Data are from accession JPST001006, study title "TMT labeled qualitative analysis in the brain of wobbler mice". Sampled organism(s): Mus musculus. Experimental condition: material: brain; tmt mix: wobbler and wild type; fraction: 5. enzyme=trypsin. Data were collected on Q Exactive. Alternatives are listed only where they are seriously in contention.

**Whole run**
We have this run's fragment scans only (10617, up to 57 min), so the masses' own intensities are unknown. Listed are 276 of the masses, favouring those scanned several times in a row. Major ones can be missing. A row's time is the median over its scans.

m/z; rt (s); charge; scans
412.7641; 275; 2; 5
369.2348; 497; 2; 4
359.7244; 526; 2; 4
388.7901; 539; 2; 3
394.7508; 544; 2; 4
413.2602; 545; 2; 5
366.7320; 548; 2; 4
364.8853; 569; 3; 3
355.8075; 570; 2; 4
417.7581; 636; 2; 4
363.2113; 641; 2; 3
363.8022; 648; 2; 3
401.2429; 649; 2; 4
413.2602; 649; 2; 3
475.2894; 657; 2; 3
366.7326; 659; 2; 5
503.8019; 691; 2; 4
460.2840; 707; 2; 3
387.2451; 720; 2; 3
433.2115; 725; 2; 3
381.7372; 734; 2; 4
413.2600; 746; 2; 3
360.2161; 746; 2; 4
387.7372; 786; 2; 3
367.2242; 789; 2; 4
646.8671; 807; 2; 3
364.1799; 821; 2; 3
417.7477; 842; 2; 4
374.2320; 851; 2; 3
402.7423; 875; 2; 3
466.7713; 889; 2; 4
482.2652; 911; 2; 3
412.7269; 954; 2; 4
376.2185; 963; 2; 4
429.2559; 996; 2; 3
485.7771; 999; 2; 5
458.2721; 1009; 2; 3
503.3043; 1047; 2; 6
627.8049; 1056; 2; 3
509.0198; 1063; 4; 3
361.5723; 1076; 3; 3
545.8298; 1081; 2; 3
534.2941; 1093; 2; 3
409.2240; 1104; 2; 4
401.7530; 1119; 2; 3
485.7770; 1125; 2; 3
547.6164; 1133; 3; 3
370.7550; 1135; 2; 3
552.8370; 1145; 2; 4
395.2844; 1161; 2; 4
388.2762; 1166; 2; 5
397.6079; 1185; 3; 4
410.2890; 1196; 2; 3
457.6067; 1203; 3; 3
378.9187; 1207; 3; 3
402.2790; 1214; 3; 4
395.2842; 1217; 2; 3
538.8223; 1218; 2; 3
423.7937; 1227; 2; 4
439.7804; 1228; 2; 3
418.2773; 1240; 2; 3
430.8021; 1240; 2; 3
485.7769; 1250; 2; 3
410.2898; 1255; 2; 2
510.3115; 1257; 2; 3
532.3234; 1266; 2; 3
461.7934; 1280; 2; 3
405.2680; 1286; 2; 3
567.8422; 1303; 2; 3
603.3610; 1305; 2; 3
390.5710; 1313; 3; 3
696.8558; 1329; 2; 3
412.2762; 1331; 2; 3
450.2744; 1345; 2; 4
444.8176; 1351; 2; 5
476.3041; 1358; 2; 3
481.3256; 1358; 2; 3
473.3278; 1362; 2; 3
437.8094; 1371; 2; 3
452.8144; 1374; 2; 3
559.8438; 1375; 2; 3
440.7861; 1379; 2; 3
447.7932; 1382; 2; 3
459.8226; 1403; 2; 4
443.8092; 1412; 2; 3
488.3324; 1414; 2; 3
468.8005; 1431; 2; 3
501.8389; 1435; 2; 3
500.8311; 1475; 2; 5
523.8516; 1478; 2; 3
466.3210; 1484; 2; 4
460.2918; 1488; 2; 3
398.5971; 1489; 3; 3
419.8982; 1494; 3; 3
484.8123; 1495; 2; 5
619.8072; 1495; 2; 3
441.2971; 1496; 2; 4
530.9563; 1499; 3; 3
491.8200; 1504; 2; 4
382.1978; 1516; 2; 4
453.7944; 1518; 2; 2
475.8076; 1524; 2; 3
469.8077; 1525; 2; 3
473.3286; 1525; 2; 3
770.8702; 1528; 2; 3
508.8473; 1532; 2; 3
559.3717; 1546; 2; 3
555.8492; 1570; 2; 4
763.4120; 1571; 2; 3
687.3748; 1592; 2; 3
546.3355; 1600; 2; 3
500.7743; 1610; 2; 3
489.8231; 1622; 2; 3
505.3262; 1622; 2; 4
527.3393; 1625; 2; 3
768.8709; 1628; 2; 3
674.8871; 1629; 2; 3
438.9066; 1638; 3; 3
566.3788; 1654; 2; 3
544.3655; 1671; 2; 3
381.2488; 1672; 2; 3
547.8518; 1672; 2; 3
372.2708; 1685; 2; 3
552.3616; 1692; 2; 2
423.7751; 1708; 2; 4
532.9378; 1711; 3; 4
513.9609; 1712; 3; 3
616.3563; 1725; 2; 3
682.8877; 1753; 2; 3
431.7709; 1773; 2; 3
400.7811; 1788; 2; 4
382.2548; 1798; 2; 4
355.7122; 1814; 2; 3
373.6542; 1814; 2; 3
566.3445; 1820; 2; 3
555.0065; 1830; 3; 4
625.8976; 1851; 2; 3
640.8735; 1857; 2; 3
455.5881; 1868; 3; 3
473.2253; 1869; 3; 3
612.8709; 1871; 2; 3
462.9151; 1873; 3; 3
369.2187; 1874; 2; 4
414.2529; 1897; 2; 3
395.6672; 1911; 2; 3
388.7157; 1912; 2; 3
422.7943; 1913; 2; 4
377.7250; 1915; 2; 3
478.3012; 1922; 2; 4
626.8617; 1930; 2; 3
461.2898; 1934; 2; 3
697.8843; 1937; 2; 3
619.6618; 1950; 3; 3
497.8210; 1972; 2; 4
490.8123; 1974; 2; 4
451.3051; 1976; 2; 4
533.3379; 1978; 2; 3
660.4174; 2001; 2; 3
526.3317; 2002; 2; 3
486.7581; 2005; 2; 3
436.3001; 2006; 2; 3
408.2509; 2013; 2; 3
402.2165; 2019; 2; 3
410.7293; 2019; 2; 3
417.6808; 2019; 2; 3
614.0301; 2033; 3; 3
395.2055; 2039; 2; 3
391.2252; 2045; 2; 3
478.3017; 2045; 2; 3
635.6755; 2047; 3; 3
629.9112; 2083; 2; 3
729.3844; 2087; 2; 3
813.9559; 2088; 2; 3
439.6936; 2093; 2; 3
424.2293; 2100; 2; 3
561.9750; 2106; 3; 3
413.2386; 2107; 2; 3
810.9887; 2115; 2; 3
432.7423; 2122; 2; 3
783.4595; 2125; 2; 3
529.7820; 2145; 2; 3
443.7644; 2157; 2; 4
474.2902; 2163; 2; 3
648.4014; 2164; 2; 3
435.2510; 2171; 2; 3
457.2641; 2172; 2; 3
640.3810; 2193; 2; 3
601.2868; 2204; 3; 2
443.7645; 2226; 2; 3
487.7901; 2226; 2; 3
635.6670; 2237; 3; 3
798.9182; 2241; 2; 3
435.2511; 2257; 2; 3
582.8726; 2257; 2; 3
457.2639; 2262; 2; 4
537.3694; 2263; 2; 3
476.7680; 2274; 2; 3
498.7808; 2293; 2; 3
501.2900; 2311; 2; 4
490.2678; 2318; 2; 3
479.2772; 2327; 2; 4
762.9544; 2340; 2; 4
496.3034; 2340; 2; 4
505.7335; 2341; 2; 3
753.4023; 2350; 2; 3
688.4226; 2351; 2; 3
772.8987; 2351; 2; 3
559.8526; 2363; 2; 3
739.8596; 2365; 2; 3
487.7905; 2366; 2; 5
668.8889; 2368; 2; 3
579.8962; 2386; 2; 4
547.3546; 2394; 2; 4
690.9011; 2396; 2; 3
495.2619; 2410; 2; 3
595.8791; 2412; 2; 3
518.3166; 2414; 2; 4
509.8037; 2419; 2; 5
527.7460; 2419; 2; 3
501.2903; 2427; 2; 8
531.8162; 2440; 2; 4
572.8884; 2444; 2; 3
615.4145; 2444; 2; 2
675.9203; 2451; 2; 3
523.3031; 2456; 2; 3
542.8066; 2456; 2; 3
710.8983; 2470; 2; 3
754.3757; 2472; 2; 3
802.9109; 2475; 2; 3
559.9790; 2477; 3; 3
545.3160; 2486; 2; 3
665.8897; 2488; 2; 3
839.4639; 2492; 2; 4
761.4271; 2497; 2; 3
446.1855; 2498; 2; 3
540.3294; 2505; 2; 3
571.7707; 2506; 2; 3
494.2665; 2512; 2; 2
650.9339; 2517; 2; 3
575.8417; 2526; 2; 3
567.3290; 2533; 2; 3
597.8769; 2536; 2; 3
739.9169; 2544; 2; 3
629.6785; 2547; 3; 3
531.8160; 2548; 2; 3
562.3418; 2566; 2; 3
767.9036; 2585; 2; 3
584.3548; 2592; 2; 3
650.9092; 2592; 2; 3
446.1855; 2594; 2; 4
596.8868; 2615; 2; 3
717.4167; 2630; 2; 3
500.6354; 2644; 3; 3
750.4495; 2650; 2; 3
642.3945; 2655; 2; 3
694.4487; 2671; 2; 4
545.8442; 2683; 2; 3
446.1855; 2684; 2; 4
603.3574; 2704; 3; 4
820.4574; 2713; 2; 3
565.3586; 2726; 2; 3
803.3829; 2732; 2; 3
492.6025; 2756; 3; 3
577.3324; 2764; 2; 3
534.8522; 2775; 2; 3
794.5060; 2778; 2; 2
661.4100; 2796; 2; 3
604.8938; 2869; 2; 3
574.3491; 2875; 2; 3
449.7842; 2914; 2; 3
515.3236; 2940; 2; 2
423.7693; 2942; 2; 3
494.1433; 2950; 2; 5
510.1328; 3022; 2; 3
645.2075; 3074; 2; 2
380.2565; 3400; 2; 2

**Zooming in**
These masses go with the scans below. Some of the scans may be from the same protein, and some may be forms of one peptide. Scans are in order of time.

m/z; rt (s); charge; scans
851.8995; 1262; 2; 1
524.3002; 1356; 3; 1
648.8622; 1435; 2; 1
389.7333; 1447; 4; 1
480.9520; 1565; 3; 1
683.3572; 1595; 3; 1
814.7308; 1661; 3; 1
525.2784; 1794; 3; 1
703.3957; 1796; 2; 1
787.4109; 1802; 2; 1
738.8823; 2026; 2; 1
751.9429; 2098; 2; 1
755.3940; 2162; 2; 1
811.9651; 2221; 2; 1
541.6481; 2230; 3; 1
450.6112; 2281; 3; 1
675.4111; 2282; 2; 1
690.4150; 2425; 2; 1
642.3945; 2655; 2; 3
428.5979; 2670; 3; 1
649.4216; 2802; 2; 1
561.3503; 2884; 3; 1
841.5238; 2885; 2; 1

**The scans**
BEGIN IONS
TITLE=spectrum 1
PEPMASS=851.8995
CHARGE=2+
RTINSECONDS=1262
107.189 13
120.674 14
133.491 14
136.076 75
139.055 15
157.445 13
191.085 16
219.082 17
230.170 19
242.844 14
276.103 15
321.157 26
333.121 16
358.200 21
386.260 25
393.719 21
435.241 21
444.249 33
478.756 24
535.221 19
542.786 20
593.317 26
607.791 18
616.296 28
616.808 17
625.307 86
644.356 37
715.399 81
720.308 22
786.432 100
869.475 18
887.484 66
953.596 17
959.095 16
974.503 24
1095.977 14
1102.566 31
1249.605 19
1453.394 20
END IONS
Leading candidate: [+229.1629]-GVGSNAATSQM[+15.9949]AGGYS (almost certain, 99%)
Protein: Plasmolipin (Pllp, Q9DCU2)
Ions assigned:
136.076  imm Y
191.085  internal-M[+15.9949]A-CO
219.082  internal-M[+15.9949]A
230.170  tag ion
276.103  internal-QM[+15.9949]
333.121  internal-M[+15.9949]AGG
386.260  b2
644.356  b5
715.399  b6
786.432  b7
869.475  b8-H2O
887.484  b8
974.503  b9
1102.566  b10
1249.605  b11

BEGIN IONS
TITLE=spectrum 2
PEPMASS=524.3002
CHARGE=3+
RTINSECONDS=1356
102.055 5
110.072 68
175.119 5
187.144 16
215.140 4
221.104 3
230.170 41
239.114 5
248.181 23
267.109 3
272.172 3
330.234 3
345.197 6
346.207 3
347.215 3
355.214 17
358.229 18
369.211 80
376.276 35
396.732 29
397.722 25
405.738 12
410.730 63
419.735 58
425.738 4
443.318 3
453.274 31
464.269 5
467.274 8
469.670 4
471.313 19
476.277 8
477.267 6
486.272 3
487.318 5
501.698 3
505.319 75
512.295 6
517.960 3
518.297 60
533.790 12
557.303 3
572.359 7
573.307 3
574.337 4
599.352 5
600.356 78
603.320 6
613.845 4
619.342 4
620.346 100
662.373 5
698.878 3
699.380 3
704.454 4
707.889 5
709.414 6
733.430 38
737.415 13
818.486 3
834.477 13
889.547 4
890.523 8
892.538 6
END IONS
Leading candidate: [+229.1629]-QIEHTLN[+0.9840]EK[+229.1629] (almost certain, 99%)
Protein: cAMP-dependent protein kinase catalytic subunit alpha (Prkaca, P05132) (or a close relative)
Ions assigned:
102.055  imm E
110.072  imm H
187.144  internal-TL-CO
215.140  internal-TL
221.104  internal-HT-H2O
230.170  tag ion
239.114  internal-HT
267.109  internal-EH
330.234  a1
358.229  b1
369.211  b4++
376.276  y1
410.730  b5-H2O++
419.735  b5++
443.318  a2
467.274  b6-H2O++
471.313  b2
476.277  b6++
477.267  y6-H2O++
486.272  y6++
505.319  y2
518.297  prec-H2O+++
533.790  b7++
572.359  a3
600.356  b3
603.320  y3-NH3
620.346  y3
733.430  y4
737.415  b4
834.477  y5

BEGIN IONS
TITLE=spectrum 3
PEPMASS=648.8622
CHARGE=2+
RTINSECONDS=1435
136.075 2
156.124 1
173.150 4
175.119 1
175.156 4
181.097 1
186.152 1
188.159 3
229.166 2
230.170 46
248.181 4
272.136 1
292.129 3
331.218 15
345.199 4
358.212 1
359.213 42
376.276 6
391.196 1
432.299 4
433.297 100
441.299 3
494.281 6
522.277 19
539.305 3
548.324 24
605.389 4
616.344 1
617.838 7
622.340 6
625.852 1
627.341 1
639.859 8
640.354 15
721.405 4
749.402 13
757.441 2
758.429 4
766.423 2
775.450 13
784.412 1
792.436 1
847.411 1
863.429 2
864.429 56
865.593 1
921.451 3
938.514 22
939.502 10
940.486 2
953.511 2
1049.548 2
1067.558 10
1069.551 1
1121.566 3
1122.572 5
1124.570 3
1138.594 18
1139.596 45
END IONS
Leading candidate: [+229.1629]-EYQVN[+0.9840]GK[+229.1629] (highly likely, 95%)
Protein: Septin-9 (Septin9, Q80UG5) (or a close relative)
Ions assigned:
136.075  imm Y
230.170  tag ion
292.129  internal-YQ
331.218  a1
359.213  b1
376.276  y1
391.196  internal-YQV
433.297  y2
494.281  a2
522.277  b2
548.324  y3
622.340  a3
639.859  prec-H2O++
640.354  prec-NH3++
721.405  a4
749.402  b4
758.429  y5-NH3
775.450  y5
847.411  b5-NH3
864.429  b5
921.451  b6
938.514  y6

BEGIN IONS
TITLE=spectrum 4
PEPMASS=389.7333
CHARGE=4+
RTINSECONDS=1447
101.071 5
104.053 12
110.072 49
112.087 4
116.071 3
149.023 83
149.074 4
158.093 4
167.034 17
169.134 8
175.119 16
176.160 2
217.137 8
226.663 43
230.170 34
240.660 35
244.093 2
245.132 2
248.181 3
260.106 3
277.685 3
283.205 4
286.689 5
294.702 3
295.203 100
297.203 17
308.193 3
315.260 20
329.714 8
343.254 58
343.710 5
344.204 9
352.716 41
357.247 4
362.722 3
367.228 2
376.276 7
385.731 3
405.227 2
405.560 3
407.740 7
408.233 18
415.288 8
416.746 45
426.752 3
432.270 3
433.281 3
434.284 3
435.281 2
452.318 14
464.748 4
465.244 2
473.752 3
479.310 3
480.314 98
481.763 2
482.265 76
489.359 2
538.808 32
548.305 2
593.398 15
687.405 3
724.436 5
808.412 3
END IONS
Leading candidate: [+229.1629]-IHLMQN[+0.9840]GK[+229.1629]R (almost certain, 99%)
Protein: Synaptotagmin-1 (Syt1, P46096) (or a close relative)
Ions assigned:
101.071  imm Q
104.053  imm M
110.072  imm H
112.087  imm R-NH3
158.093  y1-NH3
175.119  y1
217.137  internal-LM-CO
230.170  tag ion
240.660  b2++
244.093  internal-QN[+0.9840]
245.132  internal-LM
260.106  internal-MQ
286.689  y3-NH3++
295.203  y3++
297.203  b3++
315.260  a1
343.254  b1
344.204  y4-NH3++
352.716  y4++
362.722  b4++
405.227  y8+++
405.560  y8+++ M+1
408.233  y5-NH3++
415.288  internal-GK[+229.1629]
416.746  y5++
426.752  b5++
452.318  a2
473.752  y6-NH3++
480.314  b2
482.265  y6++
538.808  y7++
593.398  b3
687.405  y4-NH3
724.436  b4

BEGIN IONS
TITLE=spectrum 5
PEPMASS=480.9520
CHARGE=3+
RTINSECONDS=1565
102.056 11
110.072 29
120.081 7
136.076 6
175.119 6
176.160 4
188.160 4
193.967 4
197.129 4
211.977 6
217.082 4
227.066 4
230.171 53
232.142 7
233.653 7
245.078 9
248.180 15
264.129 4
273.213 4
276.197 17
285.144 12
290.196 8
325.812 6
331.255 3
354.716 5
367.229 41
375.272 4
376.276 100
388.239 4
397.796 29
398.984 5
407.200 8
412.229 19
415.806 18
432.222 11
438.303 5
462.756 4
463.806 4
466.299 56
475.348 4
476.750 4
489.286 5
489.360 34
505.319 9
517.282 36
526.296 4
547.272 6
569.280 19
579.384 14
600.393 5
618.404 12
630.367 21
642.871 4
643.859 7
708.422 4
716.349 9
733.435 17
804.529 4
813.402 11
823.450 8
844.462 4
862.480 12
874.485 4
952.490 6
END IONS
Leading candidate: [+229.1629]-HVIEDEIK[+229.1629] (almost certain, 99%)
Protein: Adenomatous polyposis coli protein (Apc, Q61315)
Ions assigned:
102.056  imm E
110.072  imm H
217.082  internal-ED-CO
227.066  internal-ED-H2O
230.171  tag ion
233.653  b2++
245.078  internal-ED
290.196  b3++
354.716  b4++
367.229  b1
376.276  y1
412.229  b5++
438.303  a2
466.299  b2
476.750  b6++
489.360  y2
579.384  b3
600.393  y3-H2O
618.404  y3
708.422  b4
733.435  y4
823.450  b5
844.462  y5-H2O
862.480  y5
952.490  b6

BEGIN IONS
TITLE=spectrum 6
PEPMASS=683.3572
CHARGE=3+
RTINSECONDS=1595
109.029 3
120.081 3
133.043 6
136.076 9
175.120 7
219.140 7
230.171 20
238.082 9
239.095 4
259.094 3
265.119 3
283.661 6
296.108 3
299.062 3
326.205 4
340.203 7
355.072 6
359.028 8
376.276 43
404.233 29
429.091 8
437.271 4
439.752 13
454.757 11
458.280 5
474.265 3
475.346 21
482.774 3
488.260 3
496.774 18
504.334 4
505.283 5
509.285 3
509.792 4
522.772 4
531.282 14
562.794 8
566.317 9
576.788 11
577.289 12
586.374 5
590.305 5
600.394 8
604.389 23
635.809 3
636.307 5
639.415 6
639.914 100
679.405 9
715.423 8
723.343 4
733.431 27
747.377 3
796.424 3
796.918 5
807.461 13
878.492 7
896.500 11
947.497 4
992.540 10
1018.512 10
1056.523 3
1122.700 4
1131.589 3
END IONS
Leading candidate: no confident match

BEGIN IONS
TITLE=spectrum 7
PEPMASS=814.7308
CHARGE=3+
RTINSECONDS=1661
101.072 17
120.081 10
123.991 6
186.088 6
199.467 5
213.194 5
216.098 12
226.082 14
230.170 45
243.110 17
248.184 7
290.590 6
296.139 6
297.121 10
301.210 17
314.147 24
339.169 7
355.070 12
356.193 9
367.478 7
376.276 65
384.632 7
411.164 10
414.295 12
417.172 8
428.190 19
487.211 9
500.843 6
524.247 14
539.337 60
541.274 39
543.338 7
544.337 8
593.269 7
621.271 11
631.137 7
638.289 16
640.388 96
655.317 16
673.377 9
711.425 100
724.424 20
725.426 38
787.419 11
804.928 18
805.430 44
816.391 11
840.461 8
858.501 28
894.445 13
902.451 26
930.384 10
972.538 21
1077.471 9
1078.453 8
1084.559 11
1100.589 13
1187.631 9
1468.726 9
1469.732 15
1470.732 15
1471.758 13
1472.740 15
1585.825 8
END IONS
Leading candidate: NAQNINPSSSQNSQNFATYK[+229.1629] (almost certain, 99%)
Protein: Glutamate receptor 2 (Gria2, P23819)
Ions assigned:
101.072  imm Q
120.081  imm F
186.088  b2
216.098  internal-SQ
230.170  tag ion
243.110  internal-QN
296.139  b3-H2O
297.121  b3-NH3
314.147  b3
356.193  internal-QNI
376.276  y1
411.164  b4-NH3
417.172  internal-SSQN
428.190  b4
524.247  b5-NH3
539.337  y2
541.274  b5
638.289  b6-NH3
640.388  y3
655.317  b6
711.425  y4
858.501  y5
894.445  y14++
972.538  y6
1100.589  y7
1187.631  y8

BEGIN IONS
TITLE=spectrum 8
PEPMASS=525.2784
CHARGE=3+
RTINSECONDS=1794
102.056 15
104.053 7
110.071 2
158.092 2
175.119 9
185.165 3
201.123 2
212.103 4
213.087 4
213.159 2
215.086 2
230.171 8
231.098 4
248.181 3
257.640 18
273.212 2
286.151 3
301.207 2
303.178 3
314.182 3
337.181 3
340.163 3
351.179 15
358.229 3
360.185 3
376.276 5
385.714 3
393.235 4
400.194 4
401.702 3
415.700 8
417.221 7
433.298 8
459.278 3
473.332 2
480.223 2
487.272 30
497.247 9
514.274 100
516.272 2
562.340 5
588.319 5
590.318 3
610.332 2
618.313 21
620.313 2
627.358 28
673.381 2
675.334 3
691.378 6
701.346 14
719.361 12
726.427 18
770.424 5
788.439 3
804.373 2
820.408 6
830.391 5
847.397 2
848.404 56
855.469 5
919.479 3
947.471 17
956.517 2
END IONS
Leading candidate: [+229.1629]-AGEMTEVLPNQR (almost certain, 99%)
Protein: SEC14-like protein 2 (Sec14l2, Q99J08)
Ions assigned:
102.056  imm E
104.053  imm M
158.092  y1-NH3
175.119  y1
185.165  internal-VL-CO
212.103  internal-PN
213.087  internal-TE-H2O
213.159  internal-VL
230.171  tag ion
231.098  internal-TE
257.640  y4++
273.212  a1
286.151  y2-NH3
301.207  b1
303.178  y2
314.182  y5++
340.163  internal-PNQ
358.229  b2
400.194  y3-NH3
417.221  y3
459.278  a3
487.272  b3
497.247  y4-NH3
514.274  y4
590.318  a4
610.332  y5-NH3
618.313  b4
627.358  y5
701.346  b5-H2O
719.361  b5
726.427  y6
820.408  a6
830.391  b6-H2O
848.404  b6
855.469  y7
919.479  a7
947.471  b7
956.517  y8

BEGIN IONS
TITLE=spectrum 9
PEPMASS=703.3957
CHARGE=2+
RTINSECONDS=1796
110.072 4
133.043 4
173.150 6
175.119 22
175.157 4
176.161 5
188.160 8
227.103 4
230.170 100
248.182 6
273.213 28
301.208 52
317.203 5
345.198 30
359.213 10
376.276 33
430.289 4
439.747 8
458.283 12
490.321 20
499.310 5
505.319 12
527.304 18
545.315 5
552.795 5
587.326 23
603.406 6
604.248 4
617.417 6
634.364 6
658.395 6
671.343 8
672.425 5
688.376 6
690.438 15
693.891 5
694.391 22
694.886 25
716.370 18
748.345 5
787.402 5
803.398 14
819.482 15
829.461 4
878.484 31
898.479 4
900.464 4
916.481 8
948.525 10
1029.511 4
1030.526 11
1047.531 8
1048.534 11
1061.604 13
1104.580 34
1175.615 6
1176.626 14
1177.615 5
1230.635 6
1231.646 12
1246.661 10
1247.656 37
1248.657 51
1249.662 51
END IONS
Leading candidate: [+229.1629]-DLEESINK[+229.1629] (almost certain, 99%)
Protein: CLIP-associating protein 1 (Clasp1, Q80TV8)
Ions assigned:
230.170  tag ion
317.203  a1
345.198  b1
376.276  y1
430.289  a2
458.283  b2
490.321  y2
587.326  b3
603.406  y3
672.425  y4-H2O
688.376  a4
690.438  y4
694.391  prec-H2O++
694.886  prec-NH3++
716.370  b4
803.398  b5
819.482  y5
898.479  b6-H2O
916.481  b6
948.525  y6
1030.526  b7
1061.604  y7

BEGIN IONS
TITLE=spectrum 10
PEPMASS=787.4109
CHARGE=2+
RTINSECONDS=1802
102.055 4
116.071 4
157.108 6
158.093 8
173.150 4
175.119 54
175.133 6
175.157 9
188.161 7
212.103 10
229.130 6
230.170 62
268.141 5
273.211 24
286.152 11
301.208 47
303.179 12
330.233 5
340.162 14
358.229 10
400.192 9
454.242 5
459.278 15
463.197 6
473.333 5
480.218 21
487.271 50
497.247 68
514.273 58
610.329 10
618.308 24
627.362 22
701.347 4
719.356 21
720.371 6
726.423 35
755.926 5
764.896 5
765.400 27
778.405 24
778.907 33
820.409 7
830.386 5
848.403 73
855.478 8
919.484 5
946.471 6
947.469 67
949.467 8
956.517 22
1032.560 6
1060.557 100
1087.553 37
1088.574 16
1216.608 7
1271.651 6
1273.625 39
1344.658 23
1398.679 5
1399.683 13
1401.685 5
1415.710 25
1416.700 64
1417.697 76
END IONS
Same neutral mass as scan 8, in a different charge state and at about the same time. Shared peaks include that scan's b7, y1, y2, y4, y5, y6, y7 and y8.
Leading candidate: [+229.1629]-AGEMTEVLPNQR (almost certain, 99%)
Protein: SEC14-like protein 2 (Sec14l2, Q99J08)
Ions assigned:
102.055  imm E
157.108  y1-H2O
158.093  y1-NH3
175.119  y1
212.103  internal-PN
230.170  tag ion
273.211  a1
286.152  y2-NH3
301.208  b1
303.179  y2
330.233  a2
340.162  internal-PNQ
358.229  b2
400.192  y3-NH3
459.278  a3
487.271  b3
497.247  y4-NH3
514.273  y4
610.329  y5-NH3
618.308  b4
627.362  y5
701.347  b5-H2O
719.356  b5
726.423  y6
778.405  prec-H2O++
778.907  prec-NH3++
820.409  a6
830.386  b6-H2O
848.403  b6
855.478  y7
947.469  b7
956.517  y8
1032.560  a8
1060.557  b8
1087.553  y9
1216.608  y10
1271.651  b10
1273.625  y11

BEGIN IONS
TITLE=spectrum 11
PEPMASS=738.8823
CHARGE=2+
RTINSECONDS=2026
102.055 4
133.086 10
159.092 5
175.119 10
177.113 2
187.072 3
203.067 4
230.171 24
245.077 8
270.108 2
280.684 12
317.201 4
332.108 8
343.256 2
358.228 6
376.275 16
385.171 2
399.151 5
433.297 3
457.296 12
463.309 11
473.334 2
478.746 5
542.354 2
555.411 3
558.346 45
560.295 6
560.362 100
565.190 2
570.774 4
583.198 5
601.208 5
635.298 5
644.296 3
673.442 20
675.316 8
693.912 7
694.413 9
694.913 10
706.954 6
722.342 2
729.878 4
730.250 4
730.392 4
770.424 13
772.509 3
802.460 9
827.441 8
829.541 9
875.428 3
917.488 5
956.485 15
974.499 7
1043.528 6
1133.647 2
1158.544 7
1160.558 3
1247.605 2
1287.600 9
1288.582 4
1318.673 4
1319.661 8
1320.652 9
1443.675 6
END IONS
Leading candidate: [+229.1629]-SQDDISVWAAR (highly likely, 90%)
Protein: Matrilin-4 (Matn4, O89029)
Ions assigned:
159.092  imm W
175.119  y1
230.171  tag ion
317.201  b1
560.295  b3
675.316  b4
729.878  prec-H2O++
802.460  y7
875.428  b6
917.488  y8
956.485  b7-H2O
974.499  b7

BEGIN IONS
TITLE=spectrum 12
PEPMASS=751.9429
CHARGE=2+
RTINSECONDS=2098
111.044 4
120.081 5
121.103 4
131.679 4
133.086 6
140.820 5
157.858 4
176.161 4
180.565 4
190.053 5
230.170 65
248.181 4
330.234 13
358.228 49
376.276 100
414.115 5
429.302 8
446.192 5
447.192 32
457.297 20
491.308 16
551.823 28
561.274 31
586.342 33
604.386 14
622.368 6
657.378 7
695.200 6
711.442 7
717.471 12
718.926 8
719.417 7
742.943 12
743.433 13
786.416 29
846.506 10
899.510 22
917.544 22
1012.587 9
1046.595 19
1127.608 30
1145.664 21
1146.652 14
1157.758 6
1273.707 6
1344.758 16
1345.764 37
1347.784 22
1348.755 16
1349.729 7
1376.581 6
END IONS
Leading candidate: [+229.1629]-QVEAELIDK[+229.1629] (almost certain, 99%)
Protein: Dedicator of cytokinesis protein 3 (Dock3, Q8CIQ7)
Ions assigned:
230.170  tag ion
330.234  a1
358.228  b1
376.276  y1
429.302  a2
457.297  b2
491.308  y2
586.342  b3
604.386  y3
657.378  b4
717.471  y4
742.943  prec-H2O++
743.433  prec-NH3++
786.416  b5
846.506  y5
899.510  b6
917.544  y6
1012.587  b7
1046.595  y7
1127.608  b8
1145.664  y8

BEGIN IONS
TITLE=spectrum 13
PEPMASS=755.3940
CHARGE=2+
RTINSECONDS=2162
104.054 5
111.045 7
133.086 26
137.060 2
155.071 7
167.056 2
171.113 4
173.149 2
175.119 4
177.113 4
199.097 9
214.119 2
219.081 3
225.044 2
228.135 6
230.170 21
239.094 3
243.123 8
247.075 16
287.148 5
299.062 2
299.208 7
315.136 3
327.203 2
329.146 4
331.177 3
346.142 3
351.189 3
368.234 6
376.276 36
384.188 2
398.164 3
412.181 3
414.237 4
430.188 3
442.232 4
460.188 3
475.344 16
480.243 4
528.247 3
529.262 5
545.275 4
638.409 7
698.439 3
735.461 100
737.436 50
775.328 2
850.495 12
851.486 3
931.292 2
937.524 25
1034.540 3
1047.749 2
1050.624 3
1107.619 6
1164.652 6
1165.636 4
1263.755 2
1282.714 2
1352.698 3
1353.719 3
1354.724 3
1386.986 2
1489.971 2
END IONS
Leading candidate: MDVGGLSDPYVK[+229.1629] (almost certain, 99%)
Protein: Synaptotagmin-1 (Syt1, P46096) (or a close relative)
Ions assigned:
104.054  imm M
171.113  internal-GL
214.119  internal-VGG
219.081  a2
228.135  internal-GGL
230.170  tag ion
247.075  b2
327.203  internal-VGGL
329.146  internal-DVGG
346.142  b3
376.276  y1
460.188  b5
475.344  y2
638.409  y3
735.461  y4
775.328  b8
850.495  y5
937.524  y6
1107.619  y8
1164.652  y9

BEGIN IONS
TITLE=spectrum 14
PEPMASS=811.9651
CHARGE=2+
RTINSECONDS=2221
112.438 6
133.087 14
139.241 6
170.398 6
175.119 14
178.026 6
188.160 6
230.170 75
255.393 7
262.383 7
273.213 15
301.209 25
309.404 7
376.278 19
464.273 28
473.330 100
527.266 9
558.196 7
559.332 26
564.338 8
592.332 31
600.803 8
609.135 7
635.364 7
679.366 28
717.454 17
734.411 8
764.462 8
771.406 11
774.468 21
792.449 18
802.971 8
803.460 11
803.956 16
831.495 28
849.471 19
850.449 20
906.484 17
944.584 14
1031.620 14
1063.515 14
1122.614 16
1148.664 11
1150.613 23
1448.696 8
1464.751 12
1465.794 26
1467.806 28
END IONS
Leading candidate: [+229.1629]-AYQSLGGPFPK[+229.1629] (almost certain, 99%)
Protein: Neurosecretory protein VGF (Vgf, Q0VGU4)
Ions assigned:
230.170  tag ion
273.213  a1
301.209  b1
376.278  y1
464.273  b2
473.330  y2
564.338  a3
592.332  b3
679.366  b4
717.454  y4
774.468  y5
792.449  b5
802.971  prec-H2O++
803.460  prec-NH3++
803.956  prec-NH3++ M+1
831.495  y6
849.471  b6
906.484  b7
944.584  y7
1031.620  y8
1122.614  a9
1150.613  b9

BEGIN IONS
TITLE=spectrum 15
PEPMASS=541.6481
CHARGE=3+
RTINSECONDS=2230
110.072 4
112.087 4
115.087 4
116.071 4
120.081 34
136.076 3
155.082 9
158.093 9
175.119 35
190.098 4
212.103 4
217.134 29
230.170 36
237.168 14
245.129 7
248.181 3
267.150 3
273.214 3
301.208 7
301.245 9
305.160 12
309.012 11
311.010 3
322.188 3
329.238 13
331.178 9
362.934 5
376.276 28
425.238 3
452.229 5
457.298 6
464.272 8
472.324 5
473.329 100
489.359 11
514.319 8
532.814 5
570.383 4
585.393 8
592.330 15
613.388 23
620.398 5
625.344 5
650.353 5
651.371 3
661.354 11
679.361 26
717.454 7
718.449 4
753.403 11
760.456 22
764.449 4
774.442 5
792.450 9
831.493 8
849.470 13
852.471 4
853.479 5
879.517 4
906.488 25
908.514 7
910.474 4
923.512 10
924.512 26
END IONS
Same neutral mass as scan 14, at another charge and at about the same time. The peaks in common include scan 14's b4, b5, b6, b7, y1, y2, y4 and y6.
Leading candidate: [+229.1629]-AYQSLGGPFPK[+229.1629] (almost certain, 99%)
Protein: Neurosecretory protein VGF (Vgf, Q0VGU4)
Ions assigned:
120.081  imm F
136.076  imm Y
155.082  internal-GP
212.103  internal-GGP
217.134  internal-PF-CO
230.170  tag ion
237.168  y2++
245.129  internal-PF
273.214  a1
301.208  b1
376.276  y1
464.272  b2
473.329  y2
592.330  b3
620.398  y3
651.371  a4
661.354  b4-H2O
679.361  b4
717.454  y4
764.449  a5
774.442  b5-H2O
792.450  b5
831.493  y6
849.470  b6
906.488  b7

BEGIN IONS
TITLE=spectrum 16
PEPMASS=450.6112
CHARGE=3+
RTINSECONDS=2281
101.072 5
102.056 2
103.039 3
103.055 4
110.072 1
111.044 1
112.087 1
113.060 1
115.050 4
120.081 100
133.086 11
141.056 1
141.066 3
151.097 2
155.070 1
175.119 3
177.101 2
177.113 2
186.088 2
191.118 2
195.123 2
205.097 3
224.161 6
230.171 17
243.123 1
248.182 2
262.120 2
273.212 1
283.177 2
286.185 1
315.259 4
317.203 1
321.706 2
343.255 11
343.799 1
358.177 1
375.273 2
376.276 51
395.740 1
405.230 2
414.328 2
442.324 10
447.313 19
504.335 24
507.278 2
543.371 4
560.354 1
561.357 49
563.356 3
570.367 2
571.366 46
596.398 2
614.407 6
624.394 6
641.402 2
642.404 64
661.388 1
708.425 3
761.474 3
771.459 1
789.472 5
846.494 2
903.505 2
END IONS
Leading candidate: [+229.1629]-LVEAFGGAK[+229.1629] (almost certain, 99%)
Protein: Neuronal pentraxin receptor (Nptxr, Q99J85)
Ions assigned:
102.056  imm E
115.050  internal-GG
120.081  imm F
177.101  internal-FG-CO
186.088  internal-GGA
205.097  internal-FG
224.161  y2++
230.171  tag ion
262.120  internal-FGG
315.259  a1
343.255  b1
376.276  y1
414.328  a2
442.324  b2
447.313  y2
504.335  y3
543.371  a3
561.357  y4
571.366  b3
614.407  a4
624.394  b4-H2O
642.404  b4
708.425  y5
761.474  a5
771.459  b5-H2O
789.472  b5
846.494  b6

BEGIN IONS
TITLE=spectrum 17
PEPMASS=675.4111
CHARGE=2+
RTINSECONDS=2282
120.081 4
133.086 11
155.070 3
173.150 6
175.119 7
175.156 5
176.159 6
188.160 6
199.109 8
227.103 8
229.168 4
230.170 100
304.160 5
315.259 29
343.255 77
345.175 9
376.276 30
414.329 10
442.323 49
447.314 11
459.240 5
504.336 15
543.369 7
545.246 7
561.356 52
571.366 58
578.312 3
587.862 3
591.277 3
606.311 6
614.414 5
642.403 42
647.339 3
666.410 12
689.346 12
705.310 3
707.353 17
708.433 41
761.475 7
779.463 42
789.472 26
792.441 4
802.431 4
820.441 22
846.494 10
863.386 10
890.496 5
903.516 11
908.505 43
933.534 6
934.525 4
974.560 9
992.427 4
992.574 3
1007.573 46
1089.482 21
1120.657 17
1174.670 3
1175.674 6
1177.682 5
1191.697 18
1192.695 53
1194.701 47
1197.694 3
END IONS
Same neutral mass as scan 16, in a different charge state and at about the same time. Recurring here: scan 16's b3, b4, b5, b6, y1, y2, y3 and y4.
Leading candidate: [+229.1629]-LVEAFGGAK[+229.1629] (almost certain, 99%)
Protein: Neuronal pentraxin receptor (Nptxr, Q99J85)
Ions assigned:
120.081  imm F
230.170  tag ion
315.259  a1
343.255  b1
376.276  y1
414.329  a2
442.323  b2
447.314  y2
504.336  y3
543.369  a3
561.356  y4
571.366  b3
642.403  b4
666.410  prec-H2O++
761.475  a5
779.463  y6
789.472  b5
846.494  b6
890.496  y7-H2O
903.516  b7
908.505  y7
974.560  b8
1007.573  y8

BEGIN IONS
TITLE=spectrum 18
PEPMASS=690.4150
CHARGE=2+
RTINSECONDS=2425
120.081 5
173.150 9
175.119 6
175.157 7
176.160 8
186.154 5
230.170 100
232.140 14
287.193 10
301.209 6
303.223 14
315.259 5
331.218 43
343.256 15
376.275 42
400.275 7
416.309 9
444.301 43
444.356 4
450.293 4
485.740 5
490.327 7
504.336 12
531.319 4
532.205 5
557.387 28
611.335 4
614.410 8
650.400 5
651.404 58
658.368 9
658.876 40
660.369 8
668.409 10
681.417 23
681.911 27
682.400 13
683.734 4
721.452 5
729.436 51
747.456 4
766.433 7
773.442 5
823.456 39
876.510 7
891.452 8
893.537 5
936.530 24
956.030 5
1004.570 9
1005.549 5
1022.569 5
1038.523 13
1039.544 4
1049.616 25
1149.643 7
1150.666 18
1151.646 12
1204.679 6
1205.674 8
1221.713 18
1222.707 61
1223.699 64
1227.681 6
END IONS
Leading candidate: [+229.1629]-TILGDFQK[+229.1629] (almost certain, 99%)
Protein: Synapse-associated protein 1 (Syap1, Q9D5V6)
Ions assigned:
120.081  imm F
230.170  tag ion
303.223  a1
331.218  b1
376.275  y1
416.309  a2
444.301  b2
504.336  y2
557.387  b3
614.410  b4
651.404  y3
681.417  prec-H2O++
681.911  prec-NH3++
729.436  b5
766.433  y4
823.456  y5
876.510  b6
936.530  y6
1004.570  b7
1049.616  y7

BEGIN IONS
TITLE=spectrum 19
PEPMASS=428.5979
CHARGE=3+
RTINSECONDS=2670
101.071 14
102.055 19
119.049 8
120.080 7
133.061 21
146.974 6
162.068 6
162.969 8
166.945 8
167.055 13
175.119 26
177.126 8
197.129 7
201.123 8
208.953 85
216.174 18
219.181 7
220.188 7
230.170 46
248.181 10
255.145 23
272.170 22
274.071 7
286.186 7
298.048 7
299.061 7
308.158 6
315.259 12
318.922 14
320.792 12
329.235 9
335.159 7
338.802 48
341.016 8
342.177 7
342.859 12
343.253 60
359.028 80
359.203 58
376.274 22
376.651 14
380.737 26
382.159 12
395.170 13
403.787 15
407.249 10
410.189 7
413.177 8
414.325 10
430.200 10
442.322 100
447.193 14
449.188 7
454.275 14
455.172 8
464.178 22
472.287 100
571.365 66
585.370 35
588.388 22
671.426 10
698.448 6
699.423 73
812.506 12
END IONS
Leading candidate: [+229.1629]-LVEQLLSPR (almost certain, 99%)
Protein: Septin (Gm49601, A0A338P6R8)
Ions assigned:
101.071  imm Q
102.055  imm E
175.119  y1
201.123  internal-LS
230.170  tag ion
255.145  y2-NH3
272.170  y2
315.259  a1
342.177  y3-NH3
343.253  b1
359.203  y3
414.325  a2
442.322  b2
454.275  y4-H2O
472.287  y4
571.365  b3
585.370  y5
671.426  a4
699.423  b4
812.506  b5

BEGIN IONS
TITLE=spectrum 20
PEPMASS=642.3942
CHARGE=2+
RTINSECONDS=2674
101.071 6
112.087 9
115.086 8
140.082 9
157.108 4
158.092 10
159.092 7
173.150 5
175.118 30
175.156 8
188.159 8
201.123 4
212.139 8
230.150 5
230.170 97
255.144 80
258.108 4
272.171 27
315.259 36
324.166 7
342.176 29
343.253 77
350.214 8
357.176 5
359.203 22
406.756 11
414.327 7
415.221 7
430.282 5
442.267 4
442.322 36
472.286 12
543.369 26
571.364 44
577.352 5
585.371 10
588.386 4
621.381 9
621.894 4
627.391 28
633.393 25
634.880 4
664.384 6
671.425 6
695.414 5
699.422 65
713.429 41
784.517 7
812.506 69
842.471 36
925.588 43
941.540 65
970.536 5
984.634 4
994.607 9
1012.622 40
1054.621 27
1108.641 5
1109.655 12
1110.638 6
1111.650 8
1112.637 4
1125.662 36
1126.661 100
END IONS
The same neutral mass as scan 19, at another charge and at about the same time. Shared peaks include that scan's b3, b4, b5, y1, y2, y3, y4 and y5.
Leading candidate: [+229.1629]-LVEQLLSPR (almost certain, 99%)
Protein: Septin (Gm49601, A0A338P6R8)
Ions assigned:
101.071  imm Q
112.087  imm R-NH3
157.108  y1-H2O
158.092  y1-NH3
175.118  y1
201.123  internal-LS
230.170  tag ion
255.144  y2-NH3
258.108  internal-EQ
272.171  y2
315.259  a1
342.176  y3-NH3
343.253  b1
357.176  internal-VEQ
359.203  y3
414.327  a2
442.267  internal-QLLS
442.322  b2
472.286  y4
543.369  a3
571.364  b3
585.371  y5
633.393  prec-H2O++
671.425  a4
695.414  y6-H2O
699.422  b4
713.429  y6
812.506  b5
842.471  y7
925.588  b6
941.540  y8
994.607  b7-H2O
1012.622  b7

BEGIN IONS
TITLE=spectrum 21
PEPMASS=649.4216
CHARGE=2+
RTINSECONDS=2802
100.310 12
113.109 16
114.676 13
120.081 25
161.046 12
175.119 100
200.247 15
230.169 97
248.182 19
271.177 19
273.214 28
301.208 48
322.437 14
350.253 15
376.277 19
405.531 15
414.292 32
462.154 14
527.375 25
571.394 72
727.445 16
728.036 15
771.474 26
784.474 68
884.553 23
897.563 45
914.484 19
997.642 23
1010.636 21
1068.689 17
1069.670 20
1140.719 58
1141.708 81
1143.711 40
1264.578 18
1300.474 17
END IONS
Leading candidate: [+229.1629]-ALLAEGIILR (almost certain, 99%)
Protein: Small ribosomal subunit protein mS23 (Mrps23, Q8VE22)
Ions assigned:
175.119  y1
230.169  tag ion
271.177  y2-NH3
273.214  a1
301.208  b1
414.292  b2
527.375  b3
571.394  y5
771.474  y7
784.474  b6
884.553  y8
897.563  b7
997.642  y9

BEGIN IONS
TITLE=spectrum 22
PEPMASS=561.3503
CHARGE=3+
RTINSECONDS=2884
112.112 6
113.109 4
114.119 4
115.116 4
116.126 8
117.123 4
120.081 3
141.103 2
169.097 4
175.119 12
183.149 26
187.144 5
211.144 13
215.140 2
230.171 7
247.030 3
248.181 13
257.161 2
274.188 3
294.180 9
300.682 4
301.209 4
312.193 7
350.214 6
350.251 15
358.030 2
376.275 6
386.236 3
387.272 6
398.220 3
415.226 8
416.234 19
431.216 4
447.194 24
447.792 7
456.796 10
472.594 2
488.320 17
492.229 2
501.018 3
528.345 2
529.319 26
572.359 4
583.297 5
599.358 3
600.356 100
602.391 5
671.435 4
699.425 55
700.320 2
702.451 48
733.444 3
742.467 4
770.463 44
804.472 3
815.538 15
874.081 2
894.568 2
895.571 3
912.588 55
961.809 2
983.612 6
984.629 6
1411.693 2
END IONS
Leading candidate: [+229.1629]-ADIAVAPLTITLVR (almost certain, 99%)
Protein: a variant or close relative of Glutamate receptor 2 (Gria2, P23819)
Ions assigned:
141.103  internal-AP-CO
169.097  internal-AP
175.119  y1
183.149  internal-PL-CO
187.144  internal-LT-CO
211.144  internal-PL
215.140  internal-LT
230.171  tag ion
257.161  y2-NH3
274.188  y2
294.180  internal-PLT-H2O
301.209  b1
312.193  internal-PLT
387.272  y3
398.220  b2-H2O
416.234  b2
447.792  y8-H2O++
456.796  y8++
488.320  y4
529.319  b3
572.359  a4
600.356  b4
671.435  a5
699.425  b5
702.451  y6
742.467  a6
770.463  b6
815.538  y7
912.588  y8

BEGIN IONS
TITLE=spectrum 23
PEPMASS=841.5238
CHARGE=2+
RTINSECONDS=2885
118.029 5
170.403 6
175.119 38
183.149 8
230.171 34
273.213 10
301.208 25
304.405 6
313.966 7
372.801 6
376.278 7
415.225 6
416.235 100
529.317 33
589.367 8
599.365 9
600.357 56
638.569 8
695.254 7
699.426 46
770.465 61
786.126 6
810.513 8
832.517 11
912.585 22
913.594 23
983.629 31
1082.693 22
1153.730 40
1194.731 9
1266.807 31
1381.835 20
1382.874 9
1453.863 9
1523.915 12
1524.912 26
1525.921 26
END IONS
Same neutral mass as scan 22, in a different charge state and at about the same time. Recurring here: that scan's b1, b2, b3, b4, b5, b6, y1 and y8.
Leading candidate: [+229.1629]-ADIAVAPLTITLVR (almost certain, 99%)
Protein: a variant or close relative of Glutamate receptor 2 (Gria2, P23819)
Ions assigned:
175.119  y1
230.171  tag ion
273.213  a1
301.208  b1
416.235  b2
529.317  b3
600.357  b4
699.426  b5
770.465  b6
832.517  prec-H2O++
912.585  y8
913.594  y8 M+1
983.629  y9
1082.693  y10
1153.730  y11
1194.731  b10
1266.807  y12
1381.835  y13

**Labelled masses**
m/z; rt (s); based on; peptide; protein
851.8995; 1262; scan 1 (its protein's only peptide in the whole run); [+229.1629]-GVGSNAATSQM[+15.9949]AGGYS; Pllp (rests on one peptide)
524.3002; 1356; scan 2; [+229.1629]-QIEHTLN[+0.9840]EK[+229.1629]; Prkaca (or a close relative)
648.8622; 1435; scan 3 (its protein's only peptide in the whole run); [+229.1629]-EYQVN[+0.9840]GK[+229.1629]; Septin9 (or a close relative) (rests on one peptide)
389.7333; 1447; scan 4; [+229.1629]-IHLMQN[+0.9840]GK[+229.1629]R; Syt1 (or a close relative)
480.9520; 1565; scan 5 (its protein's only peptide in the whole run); [+229.1629]-HVIEDEIK[+229.1629]; Apc (rests on one peptide)
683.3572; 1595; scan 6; no label; -
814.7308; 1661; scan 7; NAQNINPSSSQNSQNFATYK[+229.1629]; Gria2
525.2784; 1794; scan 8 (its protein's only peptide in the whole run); [+229.1629]-AGEMTEVLPNQR; Sec14l2 (rests on one peptide)
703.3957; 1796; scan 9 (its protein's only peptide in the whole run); [+229.1629]-DLEESINK[+229.1629]; Clasp1 (rests on one peptide)
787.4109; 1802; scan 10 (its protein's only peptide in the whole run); [+229.1629]-AGEMTEVLPNQR; Sec14l2 (rests on one peptide)
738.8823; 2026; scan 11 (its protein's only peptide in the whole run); [+229.1629]-SQDDISVWAAR; Matn4 (rests on one peptide)
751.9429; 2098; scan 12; [+229.1629]-QVEAELIDK[+229.1629]; Dock3
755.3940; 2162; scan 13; MDVGGLSDPYVK[+229.1629]; Syt1 (or a close relative)
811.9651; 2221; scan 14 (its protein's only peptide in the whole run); [+229.1629]-AYQSLGGPFPK[+229.1629]; Vgf (rests on one peptide)
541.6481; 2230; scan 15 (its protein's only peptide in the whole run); [+229.1629]-AYQSLGGPFPK[+229.1629]; Vgf (rests on one peptide)
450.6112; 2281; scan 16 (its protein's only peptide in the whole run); [+229.1629]-LVEAFGGAK[+229.1629]; Nptxr (rests on one peptide)
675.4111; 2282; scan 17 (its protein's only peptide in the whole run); [+229.1629]-LVEAFGGAK[+229.1629]; Nptxr (rests on one peptide)
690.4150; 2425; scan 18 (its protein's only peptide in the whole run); [+229.1629]-TILGDFQK[+229.1629]; Syap1 (rests on one peptide)
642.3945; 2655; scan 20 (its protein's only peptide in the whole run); [+229.1629]-LVEQLLSPR; Septin (A0A338P6R8) (rests on one peptide)
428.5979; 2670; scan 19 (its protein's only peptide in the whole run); [+229.1629]-LVEQLLSPR; Septin (A0A338P6R8) (rests on one peptide)
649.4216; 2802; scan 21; [+229.1629]-ALLAEGIILR; Mrps23
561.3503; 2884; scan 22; [+229.1629]-ADIAVAPLTITLVR; a variant or close relative of Gria2
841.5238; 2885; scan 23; [+229.1629]-ADIAVAPLTITLVR; a variant or close relative of Gria2

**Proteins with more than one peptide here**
- Scans 4 and 13: 2 peptides of Synaptotagmin-1 (Syt1, P46096). These scans cover residues 302-322 of its 421 residues. Each could also come from a close relative.
- Scans 7, 22 and 23: 2 peptides of Glutamate receptor 2 (Gria2, P23819) or of its close relatives.